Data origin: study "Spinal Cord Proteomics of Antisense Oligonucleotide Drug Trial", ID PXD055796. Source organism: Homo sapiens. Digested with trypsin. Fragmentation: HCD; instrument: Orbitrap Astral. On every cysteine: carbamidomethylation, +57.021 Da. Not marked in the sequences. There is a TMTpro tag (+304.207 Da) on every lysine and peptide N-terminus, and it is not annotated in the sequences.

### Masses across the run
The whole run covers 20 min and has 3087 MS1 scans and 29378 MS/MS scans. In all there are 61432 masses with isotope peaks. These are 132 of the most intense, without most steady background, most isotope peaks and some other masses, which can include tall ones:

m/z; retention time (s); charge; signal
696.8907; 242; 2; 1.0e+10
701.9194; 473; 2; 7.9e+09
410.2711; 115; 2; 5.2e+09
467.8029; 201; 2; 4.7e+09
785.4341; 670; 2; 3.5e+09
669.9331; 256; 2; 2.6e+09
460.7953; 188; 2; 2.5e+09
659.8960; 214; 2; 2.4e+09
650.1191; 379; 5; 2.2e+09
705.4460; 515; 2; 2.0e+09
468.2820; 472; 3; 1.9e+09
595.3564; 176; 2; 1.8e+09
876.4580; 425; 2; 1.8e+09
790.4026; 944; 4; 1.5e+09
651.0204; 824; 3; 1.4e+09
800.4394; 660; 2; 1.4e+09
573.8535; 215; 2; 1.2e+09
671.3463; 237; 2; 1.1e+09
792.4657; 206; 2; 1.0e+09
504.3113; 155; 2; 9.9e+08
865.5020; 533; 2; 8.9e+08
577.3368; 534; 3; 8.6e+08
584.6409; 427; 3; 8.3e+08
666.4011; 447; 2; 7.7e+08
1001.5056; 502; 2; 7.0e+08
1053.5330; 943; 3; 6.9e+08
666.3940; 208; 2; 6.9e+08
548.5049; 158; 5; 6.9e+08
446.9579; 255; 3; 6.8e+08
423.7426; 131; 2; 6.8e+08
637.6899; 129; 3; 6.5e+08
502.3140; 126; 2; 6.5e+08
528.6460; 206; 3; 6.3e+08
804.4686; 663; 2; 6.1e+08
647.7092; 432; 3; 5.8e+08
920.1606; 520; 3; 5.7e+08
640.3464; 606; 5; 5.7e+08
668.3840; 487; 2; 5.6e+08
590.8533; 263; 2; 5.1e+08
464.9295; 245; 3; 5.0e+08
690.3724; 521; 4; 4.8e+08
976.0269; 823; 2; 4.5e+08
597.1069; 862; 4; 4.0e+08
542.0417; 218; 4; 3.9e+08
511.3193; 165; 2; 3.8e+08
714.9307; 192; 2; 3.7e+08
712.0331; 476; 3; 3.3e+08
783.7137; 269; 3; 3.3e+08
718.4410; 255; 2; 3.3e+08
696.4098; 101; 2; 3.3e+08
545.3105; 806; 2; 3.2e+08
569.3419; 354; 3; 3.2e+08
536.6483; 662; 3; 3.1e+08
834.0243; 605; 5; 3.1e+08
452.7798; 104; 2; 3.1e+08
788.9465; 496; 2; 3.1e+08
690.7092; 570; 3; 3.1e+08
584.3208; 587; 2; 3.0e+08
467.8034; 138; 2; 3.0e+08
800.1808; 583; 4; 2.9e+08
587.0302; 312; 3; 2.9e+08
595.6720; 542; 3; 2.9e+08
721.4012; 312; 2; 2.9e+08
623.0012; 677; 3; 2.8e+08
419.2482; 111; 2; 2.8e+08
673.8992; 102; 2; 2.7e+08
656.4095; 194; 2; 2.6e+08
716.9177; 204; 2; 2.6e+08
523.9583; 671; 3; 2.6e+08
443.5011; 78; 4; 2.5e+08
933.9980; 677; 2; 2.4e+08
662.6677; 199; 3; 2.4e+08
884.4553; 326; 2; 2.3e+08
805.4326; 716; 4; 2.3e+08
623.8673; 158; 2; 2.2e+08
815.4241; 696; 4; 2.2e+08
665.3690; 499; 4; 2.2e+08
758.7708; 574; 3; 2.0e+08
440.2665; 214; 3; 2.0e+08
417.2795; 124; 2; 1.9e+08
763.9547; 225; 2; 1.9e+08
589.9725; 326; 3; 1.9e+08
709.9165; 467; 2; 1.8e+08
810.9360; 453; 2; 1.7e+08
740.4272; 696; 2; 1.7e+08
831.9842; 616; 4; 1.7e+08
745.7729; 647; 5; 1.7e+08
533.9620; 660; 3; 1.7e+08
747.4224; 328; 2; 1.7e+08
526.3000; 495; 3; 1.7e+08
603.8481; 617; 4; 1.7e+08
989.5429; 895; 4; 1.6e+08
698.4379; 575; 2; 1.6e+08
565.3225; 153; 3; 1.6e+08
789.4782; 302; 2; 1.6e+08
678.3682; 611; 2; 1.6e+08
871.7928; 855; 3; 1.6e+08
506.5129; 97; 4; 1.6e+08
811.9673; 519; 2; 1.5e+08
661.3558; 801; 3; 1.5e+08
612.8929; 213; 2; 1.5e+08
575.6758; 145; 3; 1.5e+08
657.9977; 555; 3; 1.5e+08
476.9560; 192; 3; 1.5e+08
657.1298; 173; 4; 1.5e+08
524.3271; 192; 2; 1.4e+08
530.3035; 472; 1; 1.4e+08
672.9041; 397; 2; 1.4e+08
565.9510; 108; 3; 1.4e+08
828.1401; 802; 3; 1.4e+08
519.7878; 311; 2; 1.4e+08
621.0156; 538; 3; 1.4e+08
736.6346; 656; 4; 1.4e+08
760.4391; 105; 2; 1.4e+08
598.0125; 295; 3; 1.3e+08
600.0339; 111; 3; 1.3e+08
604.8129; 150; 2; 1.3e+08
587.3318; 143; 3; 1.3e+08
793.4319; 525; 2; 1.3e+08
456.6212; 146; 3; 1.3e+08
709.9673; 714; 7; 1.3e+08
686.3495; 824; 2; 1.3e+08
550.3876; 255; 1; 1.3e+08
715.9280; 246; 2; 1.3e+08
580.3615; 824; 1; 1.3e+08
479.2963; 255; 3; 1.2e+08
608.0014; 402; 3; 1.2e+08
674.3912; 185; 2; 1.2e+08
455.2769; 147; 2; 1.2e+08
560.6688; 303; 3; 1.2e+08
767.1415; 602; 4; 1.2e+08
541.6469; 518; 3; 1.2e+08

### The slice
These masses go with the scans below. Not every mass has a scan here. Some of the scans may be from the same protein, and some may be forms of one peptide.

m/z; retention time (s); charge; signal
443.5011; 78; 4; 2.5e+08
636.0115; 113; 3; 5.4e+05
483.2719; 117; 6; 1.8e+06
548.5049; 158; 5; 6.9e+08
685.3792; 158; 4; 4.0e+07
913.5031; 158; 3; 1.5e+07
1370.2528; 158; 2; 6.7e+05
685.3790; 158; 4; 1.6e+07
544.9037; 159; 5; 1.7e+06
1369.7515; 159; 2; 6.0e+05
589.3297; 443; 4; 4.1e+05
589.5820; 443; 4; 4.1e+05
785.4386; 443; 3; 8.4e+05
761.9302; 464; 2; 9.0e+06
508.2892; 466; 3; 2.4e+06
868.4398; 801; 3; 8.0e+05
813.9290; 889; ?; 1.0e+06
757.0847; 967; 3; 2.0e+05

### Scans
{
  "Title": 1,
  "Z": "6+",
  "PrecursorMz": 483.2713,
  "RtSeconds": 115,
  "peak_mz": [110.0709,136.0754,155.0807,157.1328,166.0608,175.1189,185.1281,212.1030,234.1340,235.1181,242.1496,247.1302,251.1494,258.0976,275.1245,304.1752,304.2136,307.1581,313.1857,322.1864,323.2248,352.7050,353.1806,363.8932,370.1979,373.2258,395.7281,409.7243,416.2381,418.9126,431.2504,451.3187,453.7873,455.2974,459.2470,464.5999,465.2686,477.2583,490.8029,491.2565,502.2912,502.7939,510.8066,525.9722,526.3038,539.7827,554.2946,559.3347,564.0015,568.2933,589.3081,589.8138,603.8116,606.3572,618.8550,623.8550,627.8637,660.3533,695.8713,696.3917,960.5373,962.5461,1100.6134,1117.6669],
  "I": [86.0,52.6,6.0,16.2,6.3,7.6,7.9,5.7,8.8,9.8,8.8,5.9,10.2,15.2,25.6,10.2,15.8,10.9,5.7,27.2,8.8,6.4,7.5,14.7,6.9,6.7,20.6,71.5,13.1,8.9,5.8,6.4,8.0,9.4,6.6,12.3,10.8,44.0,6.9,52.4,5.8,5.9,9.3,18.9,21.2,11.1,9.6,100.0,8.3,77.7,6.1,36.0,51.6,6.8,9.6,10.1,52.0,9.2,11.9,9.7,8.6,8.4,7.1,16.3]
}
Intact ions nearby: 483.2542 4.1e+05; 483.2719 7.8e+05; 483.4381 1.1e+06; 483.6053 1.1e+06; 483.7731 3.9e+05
Match: RDQNYPGAIAIHHPNVAEKR
Assignment confidence: confident
Protein: Protease 1 (P15636, Achromobacter lyticus), a common contaminant
Annotation: 110.07 (H immonium), 136.08 (Y immonium), 155.08 (internal-PG), 157.13 (internal-AI-CO), 175.12 (y1), 185.13 (internal-AI), 212.10 (internal-PN), 235.12 (internal-HP), 242.15 (internal-GAI), 247.13 (internal-HH-CO), 251.15 (internal-IH), 275.12 (internal-HH), 304.21 (y2^2+), 313.19 (internal-GAIA), 322.19 (internal-AIH), 352.71 (b3^2+), 373.23 (y7^3+), 409.72 (b4^2+), 418.91 (y8^3+), 453.79 (y5^2+), 459.25 (internal-AIHH), 464.60 (y9^3+), 491.26 (b5^2+), 502.29 (y10^3+), 510.81 (y6^2+), 525.97 (y11^3+), 526.30 (y11^3+ isotope), 539.78 (b6^2+), 559.33 (y7^2+), 568.29 (b7^2+), 603.81 (b8^2+), 606.36 (y14^3+), 618.86 (y8-H2O^2+), 627.86 (y8^2+), 660.35 (b9^2+), 695.87 (b10^2+), 696.39 (y9^2+), 1117.67 (y7)

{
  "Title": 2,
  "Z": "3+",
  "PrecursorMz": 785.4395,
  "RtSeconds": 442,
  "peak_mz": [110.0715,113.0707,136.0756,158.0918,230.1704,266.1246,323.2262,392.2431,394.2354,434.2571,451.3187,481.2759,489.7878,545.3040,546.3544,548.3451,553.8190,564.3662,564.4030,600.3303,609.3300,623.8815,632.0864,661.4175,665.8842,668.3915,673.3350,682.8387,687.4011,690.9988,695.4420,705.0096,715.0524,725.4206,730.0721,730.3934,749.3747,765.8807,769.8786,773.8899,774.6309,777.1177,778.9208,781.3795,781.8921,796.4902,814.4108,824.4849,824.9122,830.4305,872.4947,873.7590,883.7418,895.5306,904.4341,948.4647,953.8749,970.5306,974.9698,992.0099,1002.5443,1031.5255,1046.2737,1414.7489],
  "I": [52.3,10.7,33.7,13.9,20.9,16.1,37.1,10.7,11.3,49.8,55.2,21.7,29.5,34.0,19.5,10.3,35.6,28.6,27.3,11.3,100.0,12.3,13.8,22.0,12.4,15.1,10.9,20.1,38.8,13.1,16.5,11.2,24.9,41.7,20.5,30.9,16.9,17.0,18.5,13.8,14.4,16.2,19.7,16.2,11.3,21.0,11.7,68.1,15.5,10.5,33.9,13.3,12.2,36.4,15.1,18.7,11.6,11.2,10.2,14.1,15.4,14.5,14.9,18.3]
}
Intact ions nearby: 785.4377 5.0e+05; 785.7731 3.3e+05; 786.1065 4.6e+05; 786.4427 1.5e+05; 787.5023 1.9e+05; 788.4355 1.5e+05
Match: SYIGVHQQIEAEMIK
Assignment confidence: confident
Protein: Tyrosine-protein kinase Fer (FER, P16591)
Annotation: 110.07 (H immonium), 136.08 (Y immonium), 266.12 (internal-HQ), 392.24 (b1), 451.32 (y1), 481.28 (b6^2+), 545.30 (b7^2+), 564.40 (y2), 600.33 (b8-H2O^2+), 609.33 (b8^2+), 665.88 (b9^2+), 668.39 (b3), 695.44 (y3), 725.42 (b4), 730.39 (b10^2+), 796.49 (a5), 824.48 (b5), 830.43 (b12^2+), 895.53 (y5)

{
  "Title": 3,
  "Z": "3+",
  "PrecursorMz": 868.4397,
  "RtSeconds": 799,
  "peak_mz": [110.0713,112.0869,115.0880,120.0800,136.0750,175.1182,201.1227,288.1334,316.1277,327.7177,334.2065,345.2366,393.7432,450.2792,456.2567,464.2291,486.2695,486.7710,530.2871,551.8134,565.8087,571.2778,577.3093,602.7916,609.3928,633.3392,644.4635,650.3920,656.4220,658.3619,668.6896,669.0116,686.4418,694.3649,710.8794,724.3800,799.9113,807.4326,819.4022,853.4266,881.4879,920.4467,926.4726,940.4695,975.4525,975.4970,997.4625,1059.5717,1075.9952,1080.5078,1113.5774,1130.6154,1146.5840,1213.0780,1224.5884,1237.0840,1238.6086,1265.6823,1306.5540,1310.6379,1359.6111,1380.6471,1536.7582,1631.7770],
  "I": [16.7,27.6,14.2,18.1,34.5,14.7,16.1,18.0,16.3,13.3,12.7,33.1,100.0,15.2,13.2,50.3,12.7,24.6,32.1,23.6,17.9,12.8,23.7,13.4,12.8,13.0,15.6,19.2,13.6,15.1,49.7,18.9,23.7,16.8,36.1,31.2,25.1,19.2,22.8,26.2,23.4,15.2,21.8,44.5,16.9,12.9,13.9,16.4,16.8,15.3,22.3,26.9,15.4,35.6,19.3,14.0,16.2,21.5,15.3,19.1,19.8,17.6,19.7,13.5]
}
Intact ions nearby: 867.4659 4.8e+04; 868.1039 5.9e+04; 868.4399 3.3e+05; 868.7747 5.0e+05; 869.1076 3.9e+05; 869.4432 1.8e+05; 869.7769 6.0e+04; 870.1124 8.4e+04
Match: LRPDAN[Deamidated]SAYQDTLEFLMASR
Assignment confidence: confident
Protein: FERM, ARHGEF and pleckstrin domain-containing protein 1 (FARP1, Q9Y4F1)
Annotation: 112.09 (R-NH3 immonium), 120.08 (F immonium), 136.08 (Y immonium), 175.12 (y1), 327.72 (b3-NH3^2+), 393.74 (b4^2+), 464.23 (y4), 486.77 (b6^2+), 530.29 (b7^2+), 565.81 (b8^2+), 577.31 (y5), 724.38 (y6), 819.40 (b12^2+), 853.43 (y7), 940.47 (b14^2+), 1059.57 (b7), 1113.58 (b8-NH3), 1130.62 (b8), 1310.64 (y11), 1536.76 (b11), 1631.78 (y14)

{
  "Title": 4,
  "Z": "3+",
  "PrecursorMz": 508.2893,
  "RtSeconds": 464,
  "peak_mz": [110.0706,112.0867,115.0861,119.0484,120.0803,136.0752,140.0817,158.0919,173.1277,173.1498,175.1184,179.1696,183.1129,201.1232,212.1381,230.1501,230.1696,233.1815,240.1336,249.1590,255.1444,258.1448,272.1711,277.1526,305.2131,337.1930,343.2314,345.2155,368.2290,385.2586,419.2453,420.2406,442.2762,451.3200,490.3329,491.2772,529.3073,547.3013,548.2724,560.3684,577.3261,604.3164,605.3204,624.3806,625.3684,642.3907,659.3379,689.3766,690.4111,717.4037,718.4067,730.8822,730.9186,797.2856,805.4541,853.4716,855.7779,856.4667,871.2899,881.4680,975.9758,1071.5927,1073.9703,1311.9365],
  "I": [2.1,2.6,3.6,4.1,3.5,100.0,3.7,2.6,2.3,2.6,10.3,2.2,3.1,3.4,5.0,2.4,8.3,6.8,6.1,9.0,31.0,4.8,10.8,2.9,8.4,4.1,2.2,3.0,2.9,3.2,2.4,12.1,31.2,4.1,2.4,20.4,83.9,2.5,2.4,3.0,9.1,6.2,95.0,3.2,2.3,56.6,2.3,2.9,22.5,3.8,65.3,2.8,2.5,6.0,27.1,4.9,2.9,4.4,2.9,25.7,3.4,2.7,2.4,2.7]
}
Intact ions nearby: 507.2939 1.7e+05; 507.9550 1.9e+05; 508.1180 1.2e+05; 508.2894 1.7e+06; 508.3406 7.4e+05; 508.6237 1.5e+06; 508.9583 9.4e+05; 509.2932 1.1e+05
Match: DANLYISGLPR
Assignment confidence: confident
Protein: ELAV-like protein 1 (ELAVL1, Q15717)
Annotation: 112.09 (R-NH3 immonium), 136.08 (Y immonium), 158.09 (y1-NH3), 173.13 (internal-IS-CO), 175.12 (y1), 183.11 (internal-IS-H2O), 201.12 (internal-IS), 240.13 (internal-ISG-H2O), 249.16 (internal-LY-CO), 255.14 (y2-NH3), 258.14 (internal-ISG), 272.17 (y2), 277.15 (internal-LY), 305.21 (cleaved tag), 368.23 (y3-NH3), 385.26 (y3), 420.24 (b1), 442.28 (y4), 491.28 (b2), 529.31 (y5), 577.33 (a3), 605.32 (b3), 624.38 (y6-H2O), 625.37 (y6-NH3), 642.39 (y6), 690.41 (a4), 718.41 (b4), 805.45 (y7), 853.47 (a5), 881.47 (b5)

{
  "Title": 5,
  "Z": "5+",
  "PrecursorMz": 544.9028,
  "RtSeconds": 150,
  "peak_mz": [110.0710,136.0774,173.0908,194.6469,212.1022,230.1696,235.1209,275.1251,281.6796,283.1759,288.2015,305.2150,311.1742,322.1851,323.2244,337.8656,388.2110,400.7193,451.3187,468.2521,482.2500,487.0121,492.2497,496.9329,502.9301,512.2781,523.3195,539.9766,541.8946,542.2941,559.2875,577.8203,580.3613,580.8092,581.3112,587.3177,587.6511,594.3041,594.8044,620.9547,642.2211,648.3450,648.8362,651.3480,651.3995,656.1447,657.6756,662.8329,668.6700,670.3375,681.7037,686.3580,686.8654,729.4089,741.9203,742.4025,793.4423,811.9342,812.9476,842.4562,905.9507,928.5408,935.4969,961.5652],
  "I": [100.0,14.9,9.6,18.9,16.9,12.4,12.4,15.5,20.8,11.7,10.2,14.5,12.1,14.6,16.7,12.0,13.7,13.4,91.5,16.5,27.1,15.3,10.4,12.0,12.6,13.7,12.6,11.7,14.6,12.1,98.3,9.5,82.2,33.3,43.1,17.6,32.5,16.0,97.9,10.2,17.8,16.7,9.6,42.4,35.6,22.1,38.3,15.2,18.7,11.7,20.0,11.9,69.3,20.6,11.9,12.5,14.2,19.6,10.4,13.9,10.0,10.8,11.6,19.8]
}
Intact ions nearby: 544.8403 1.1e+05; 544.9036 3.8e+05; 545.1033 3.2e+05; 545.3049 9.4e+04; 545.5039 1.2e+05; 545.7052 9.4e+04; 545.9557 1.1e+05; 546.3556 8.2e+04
Match: RD[Dehydrated]QNYPGAIAIHHPNVAEK
Assignment confidence: probable
Protein: Protease 1 (P15636, Achromobacter lyticus), a common contaminant
Annotation: 110.07 (H immonium), 136.08 (Y immonium), 212.10 (internal-PN), 275.13 (internal-HH), 281.68 (y2-H2O^2+), 305.22 (cleaved tag), 322.19 (internal-AIH), 388.21 (internal-IHH), 400.72 (b4^2+), 451.32 (y1), 482.25 (b5^2+), 523.32 (internal-PGAIAI), 559.29 (b7^2+), 580.36 (y2), 587.32 (b13^3+), 587.65 (b13^3+ isotope), 594.80 (b8^2+), 651.35 (b9^2+), 651.40 (y3), 657.68 (b15^3+), 686.87 (b10^2+), 811.93 (b12^2+), 961.57 (y6)

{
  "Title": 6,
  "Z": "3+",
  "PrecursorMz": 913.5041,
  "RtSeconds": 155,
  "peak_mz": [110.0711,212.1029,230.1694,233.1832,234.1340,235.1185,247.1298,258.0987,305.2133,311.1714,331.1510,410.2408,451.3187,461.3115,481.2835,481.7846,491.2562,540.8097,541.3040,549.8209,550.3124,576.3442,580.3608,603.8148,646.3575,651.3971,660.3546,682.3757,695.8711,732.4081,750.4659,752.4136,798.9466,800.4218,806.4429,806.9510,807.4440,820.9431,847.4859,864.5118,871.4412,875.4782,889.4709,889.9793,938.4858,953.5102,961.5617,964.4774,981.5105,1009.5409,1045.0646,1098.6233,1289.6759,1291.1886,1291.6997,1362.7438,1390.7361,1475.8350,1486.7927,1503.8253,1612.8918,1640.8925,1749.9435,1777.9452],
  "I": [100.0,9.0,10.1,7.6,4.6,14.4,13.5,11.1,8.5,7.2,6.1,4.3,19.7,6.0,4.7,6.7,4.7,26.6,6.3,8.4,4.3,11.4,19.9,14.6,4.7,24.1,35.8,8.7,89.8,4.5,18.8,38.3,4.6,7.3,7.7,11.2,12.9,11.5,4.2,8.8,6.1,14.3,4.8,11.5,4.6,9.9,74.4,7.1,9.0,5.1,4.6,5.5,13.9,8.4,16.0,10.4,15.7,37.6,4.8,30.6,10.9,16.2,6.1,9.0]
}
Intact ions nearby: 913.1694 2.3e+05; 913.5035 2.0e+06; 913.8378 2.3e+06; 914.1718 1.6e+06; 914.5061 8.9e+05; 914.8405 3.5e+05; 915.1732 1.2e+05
Relative to scan 5, this peptide measures about 18.01 Da heavier. Recurring here: that scan's y1, y2, y3 and y6. Moved by the same mass, divided by the ion's charge: that scan's b5^2+ to 491.26, b8^2+ to 603.81, b9^2+ to 660.35, b10^2+ to 695.87, b12^2+ to 820.94.
Match: RDQNYPGAIAIHHPNVAEK
Assignment confidence: confident
Protein: Protease 1 (P15636, Achromobacter lyticus), a common contaminant
Annotation: 110.07 (H immonium), 212.10 (internal-PN), 235.12 (internal-HP), 305.21 (cleaved tag), 311.17 (internal-PNV), 410.24 (internal-PGAIA), 451.32 (y1), 461.31 (b1), 481.28 (y6^2+), 491.26 (b5^2+), 540.81 (y7-H2O^2+), 541.30 (y7-NH3^2+), 549.82 (y7^2+), 576.34 (b2), 580.36 (y2), 603.81 (b8^2+), 651.40 (y3), 660.35 (b9^2+), 695.87 (b10^2+), 750.47 (y4), 752.41 (b11^2+), 800.42 (b4-H2O), 820.94 (b12^2+), 847.49 (y5-NH3), 864.51 (y5), 889.47 (b13^2+), 953.51 (a5), 961.56 (y6), 964.48 (b5-NH3), 981.51 (b5), 1009.54 (y16-NH3^2+), 1098.62 (y7), 1362.74 (a10), 1390.74 (b10), 1475.84 (a11), 1486.79 (b11-NH3), 1503.83 (b11), 1612.89 (a12), 1640.89 (b12), 1749.94 (a13), 1777.95 (b13)

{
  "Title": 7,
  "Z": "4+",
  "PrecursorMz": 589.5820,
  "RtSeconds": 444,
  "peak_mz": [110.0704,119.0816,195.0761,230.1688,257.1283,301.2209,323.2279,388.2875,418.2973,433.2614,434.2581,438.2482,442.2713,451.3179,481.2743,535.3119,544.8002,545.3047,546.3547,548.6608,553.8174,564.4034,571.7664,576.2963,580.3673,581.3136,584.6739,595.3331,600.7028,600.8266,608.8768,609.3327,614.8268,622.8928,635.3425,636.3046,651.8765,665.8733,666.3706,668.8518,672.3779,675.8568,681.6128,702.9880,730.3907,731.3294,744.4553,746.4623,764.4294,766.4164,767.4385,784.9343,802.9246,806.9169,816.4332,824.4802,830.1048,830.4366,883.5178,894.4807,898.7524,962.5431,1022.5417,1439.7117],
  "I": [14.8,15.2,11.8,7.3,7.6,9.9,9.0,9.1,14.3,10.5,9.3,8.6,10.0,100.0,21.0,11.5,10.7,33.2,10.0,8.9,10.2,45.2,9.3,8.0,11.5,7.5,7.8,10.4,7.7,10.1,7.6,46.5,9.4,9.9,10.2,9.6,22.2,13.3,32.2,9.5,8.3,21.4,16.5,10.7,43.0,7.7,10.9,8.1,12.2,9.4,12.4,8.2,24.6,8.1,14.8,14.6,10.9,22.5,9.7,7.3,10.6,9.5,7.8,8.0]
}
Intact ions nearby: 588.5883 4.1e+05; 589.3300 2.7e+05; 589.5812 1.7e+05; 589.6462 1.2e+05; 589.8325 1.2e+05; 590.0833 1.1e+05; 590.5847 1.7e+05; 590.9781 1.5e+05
Match: SYIGVHQQIEAEMIK via the M+1 peak
Assignment confidence: confident
Protein: Tyrosine-protein kinase Fer (FER, P16591)
Annotation: 110.07 (H immonium), 451.32 (y1), 481.27 (b6^2+), 545.30 (b7^2+), 564.40 (y2), 600.83 (b8-NH3^2+), 609.33 (b8^2+), 665.87 (b9^2+), 666.37 (b9^2+ isotope), 730.39 (b10^2+), 824.48 (b5), 830.44 (b12^2+)

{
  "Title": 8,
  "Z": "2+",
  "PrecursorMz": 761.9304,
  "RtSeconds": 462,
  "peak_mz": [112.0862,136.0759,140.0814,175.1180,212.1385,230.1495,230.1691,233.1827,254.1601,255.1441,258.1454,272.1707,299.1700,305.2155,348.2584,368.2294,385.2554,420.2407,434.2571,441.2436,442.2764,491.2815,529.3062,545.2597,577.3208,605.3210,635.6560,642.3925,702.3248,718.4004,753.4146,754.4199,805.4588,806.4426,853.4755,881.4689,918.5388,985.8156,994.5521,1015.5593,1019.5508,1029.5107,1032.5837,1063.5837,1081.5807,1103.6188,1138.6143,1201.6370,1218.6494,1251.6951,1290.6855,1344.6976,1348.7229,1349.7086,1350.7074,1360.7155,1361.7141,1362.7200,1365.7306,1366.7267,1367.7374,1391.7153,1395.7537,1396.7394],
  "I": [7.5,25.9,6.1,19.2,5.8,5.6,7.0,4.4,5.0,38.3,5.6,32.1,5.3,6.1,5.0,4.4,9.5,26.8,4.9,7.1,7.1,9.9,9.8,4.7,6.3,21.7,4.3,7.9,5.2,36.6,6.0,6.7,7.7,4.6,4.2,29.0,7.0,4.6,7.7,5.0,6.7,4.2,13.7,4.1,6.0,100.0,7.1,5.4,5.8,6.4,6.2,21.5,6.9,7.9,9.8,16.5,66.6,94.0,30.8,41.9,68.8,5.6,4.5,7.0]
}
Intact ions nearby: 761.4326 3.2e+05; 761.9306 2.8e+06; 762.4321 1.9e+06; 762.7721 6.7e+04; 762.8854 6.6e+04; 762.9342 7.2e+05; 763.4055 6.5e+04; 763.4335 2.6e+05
Same neutral mass as scan 4, in a different charge state and at about the same time. The peaks in common include scan 4's b5, y1, y2, y3, y4, y5, y6 and y7.
Match: DANLYISGLPR
Assignment confidence: confident
Protein: ELAV-like protein 1 (ELAVL1, Q15717)
Annotation: 112.09 (R-NH3 immonium), 136.08 (Y immonium), 175.12 (y1), 254.16 (y2-H2O), 255.14 (y2-NH3), 258.15 (internal-ISG), 272.17 (y2), 299.17 (internal-ANL), 305.22 (cleaved tag), 368.23 (y3-NH3), 385.26 (y3), 420.24 (b1), 442.28 (y4), 491.28 (b2), 529.31 (y5), 577.32 (a3), 605.32 (b3), 642.39 (y6), 718.40 (b4), 753.41 (parent-NH3^2+), 805.46 (y7), 853.48 (a5), 881.47 (b5), 918.54 (y8), 994.55 (b6), 1015.56 (y9-NH3), 1032.58 (y9), 1063.58 (b7-H2O), 1081.58 (b7), 1103.62 (y10), 1138.61 (b8), 1251.70 (b9)

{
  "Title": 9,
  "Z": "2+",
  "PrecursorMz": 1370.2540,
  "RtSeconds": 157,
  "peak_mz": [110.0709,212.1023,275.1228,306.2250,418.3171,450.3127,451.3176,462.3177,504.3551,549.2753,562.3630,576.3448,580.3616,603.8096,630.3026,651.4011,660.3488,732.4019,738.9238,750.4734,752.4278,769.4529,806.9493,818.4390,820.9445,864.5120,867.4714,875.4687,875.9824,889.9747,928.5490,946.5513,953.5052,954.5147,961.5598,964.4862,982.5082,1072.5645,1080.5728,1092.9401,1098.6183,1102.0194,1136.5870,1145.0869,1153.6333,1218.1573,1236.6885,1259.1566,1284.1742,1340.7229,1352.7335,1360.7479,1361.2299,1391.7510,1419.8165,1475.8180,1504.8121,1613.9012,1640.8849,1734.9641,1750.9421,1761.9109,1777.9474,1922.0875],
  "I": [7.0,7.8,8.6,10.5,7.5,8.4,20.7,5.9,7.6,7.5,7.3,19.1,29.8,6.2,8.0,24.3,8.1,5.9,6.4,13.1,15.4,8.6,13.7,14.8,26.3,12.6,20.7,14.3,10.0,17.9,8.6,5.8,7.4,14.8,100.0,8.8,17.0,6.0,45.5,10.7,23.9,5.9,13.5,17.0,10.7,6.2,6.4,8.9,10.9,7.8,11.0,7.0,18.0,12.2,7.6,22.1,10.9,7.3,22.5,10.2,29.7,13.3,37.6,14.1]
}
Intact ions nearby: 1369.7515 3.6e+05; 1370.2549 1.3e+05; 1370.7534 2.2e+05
Match: RDQNYPGAIAIHHPNVAEK via the M+1 peak
Assignment confidence: confident
Protein: Protease 1 (P15636, Achromobacter lyticus), a common contaminant
Annotation: 110.07 (H immonium), 212.10 (internal-PN), 275.12 (internal-HH), 451.32 (y1), 562.36 (y2-H2O), 576.34 (b2), 580.36 (y2), 651.40 (y3), 660.35 (b9^2+), 750.47 (y4), 752.43 (b11^2+), 818.44 (b4), 820.94 (b12^2+), 864.51 (y5), 961.56 (y6), 964.49 (b5-NH3), 1098.62 (y7), 1360.75 (parent-H2O^2+), 1361.23 (parent-NH3^2+), 1419.82 (y10), 1640.88 (b12), 1777.95 (b13)

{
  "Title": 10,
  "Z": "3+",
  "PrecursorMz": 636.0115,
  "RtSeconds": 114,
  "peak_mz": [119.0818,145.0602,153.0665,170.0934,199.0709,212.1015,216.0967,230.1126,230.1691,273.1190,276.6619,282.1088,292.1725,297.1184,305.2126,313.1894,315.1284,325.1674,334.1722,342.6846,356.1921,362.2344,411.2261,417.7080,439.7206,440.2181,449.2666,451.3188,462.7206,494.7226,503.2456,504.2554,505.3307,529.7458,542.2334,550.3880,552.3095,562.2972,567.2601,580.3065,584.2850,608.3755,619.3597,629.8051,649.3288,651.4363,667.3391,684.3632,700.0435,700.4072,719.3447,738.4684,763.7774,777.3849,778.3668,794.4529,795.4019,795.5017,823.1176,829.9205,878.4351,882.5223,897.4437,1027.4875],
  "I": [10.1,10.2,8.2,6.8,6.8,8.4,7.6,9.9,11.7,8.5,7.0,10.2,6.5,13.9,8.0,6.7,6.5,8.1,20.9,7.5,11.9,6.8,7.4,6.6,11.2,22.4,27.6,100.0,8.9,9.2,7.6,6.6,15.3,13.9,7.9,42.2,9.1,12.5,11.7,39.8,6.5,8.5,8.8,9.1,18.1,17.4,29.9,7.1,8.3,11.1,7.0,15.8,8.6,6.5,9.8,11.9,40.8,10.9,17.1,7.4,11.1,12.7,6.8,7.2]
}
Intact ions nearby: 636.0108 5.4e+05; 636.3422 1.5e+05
Match: GSMSQTQSGSTVK
Assignment confidence: confident
Protein: Protease 1 (P15636, Achromobacter lyticus), a common contaminant
Annotation: 145.06 (internal-SG), 212.10 (internal-QT-H2O), 216.10 (internal-SQ), 230.11 (internal-QT), 273.12 (internal-QSG), 305.21 (cleaved tag), 362.23 (b1), 449.27 (b2), 451.32 (y1), 550.39 (y2), 552.31 (a3), 562.30 (b3-H2O), 580.31 (b3), 649.33 (b4-H2O), 651.44 (y3), 667.34 (b4), 738.47 (y4), 777.38 (b5-H2O), 778.37 (b5-NH3), 795.40 (b5), 878.44 (b6-H2O), 882.52 (y6)

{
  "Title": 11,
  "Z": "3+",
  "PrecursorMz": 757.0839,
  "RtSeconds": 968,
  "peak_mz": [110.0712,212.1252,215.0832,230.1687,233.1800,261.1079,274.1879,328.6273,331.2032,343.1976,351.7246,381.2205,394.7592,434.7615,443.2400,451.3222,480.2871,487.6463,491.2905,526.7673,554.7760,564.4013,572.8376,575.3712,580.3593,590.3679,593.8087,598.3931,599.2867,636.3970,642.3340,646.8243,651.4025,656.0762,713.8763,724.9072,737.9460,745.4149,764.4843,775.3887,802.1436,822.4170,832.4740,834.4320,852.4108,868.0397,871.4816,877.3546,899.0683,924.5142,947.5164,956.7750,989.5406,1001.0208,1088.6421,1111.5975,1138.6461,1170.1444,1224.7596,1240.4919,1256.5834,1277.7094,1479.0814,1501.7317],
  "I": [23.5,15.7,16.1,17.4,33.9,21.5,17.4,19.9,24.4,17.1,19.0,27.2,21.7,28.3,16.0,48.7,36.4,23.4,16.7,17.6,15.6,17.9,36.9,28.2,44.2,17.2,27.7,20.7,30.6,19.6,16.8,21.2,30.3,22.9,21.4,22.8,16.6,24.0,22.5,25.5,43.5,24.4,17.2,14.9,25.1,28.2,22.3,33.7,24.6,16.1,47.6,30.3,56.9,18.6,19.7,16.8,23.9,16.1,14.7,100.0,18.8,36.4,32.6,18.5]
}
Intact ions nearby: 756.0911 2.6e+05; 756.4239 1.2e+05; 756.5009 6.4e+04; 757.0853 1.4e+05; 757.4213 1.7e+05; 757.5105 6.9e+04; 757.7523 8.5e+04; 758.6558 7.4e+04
Match: WVEDIQMAIDLAEK
Assignment confidence: probable
Protein: FERM, ARHGEF and pleckstrin domain-containing protein 1 (FARP1, Q9Y4F1)
Annotation: 451.32 (y1), 491.29 (b1), 580.36 (y2), 590.37 (b2), 651.40 (y3), 764.48 (y4), 834.43 (b4), 947.52 (b5)

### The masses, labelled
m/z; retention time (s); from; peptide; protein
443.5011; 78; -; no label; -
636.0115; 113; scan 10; GSMSQTQSGSTVK; Protease 1 (P15636) of Achromobacter lyticus, a contaminant
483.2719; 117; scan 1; RDQNYPGAIAIHHPNVAEKR; Protease 1 (P15636) of Achromobacter lyticus, a contaminant
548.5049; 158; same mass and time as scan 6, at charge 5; RDQNYPGAIAIHHPNVAEK; Protease 1 (P15636) of Achromobacter lyticus, a contaminant
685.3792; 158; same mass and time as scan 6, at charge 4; RDQNYPGAIAIHHPNVAEK; Protease 1 (P15636) of Achromobacter lyticus, a contaminant
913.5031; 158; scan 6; RDQNYPGAIAIHHPNVAEK; Protease 1 (P15636) of Achromobacter lyticus, a contaminant
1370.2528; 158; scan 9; RDQNYPGAIAIHHPNVAEK via the M+1 peak; Protease 1 (P15636) of Achromobacter lyticus, a contaminant
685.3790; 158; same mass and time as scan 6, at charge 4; RDQNYPGAIAIHHPNVAEK; Protease 1 (P15636) of Achromobacter lyticus, a contaminant
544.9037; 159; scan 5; RD[Dehydrated]QNYPGAIAIHHPNVAEK; Protease 1 (P15636) of Achromobacter lyticus, a contaminant
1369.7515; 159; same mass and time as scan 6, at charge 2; RDQNYPGAIAIHHPNVAEK; Protease 1 (P15636) of Achromobacter lyticus, a contaminant
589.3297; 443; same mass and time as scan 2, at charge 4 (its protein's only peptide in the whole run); SYIGVHQQIEAEMIK; FER (rests on one peptide)
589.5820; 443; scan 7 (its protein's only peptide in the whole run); SYIGVHQQIEAEMIK via the M+1 peak; FER (rests on one peptide)
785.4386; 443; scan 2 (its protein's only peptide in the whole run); SYIGVHQQIEAEMIK; FER (rests on one peptide)
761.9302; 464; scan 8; DANLYISGLPR; ELAVL1
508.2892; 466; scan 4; DANLYISGLPR; ELAVL1
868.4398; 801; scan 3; LRPDAN[Deamidated]SAYQDTLEFLMASR; FARP1
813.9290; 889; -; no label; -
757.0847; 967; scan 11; WVEDIQMAIDLAEK; FARP1

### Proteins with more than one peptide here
- Scans 1, 5, 6, 9 and 10: 3 peptides of Protease 1 (P15636, Achromobacter lyticus), a common contaminant. These scans cover residues 299-311 and 342-361 of its 653 residues.
- Scans 3 and 11: 2 peptides of FERM, ARHGEF and pleckstrin domain-containing protein 1 (FARP1, Q9Y4F1). These scans cover residues 280-299 and 847-860 of its 1045 residues.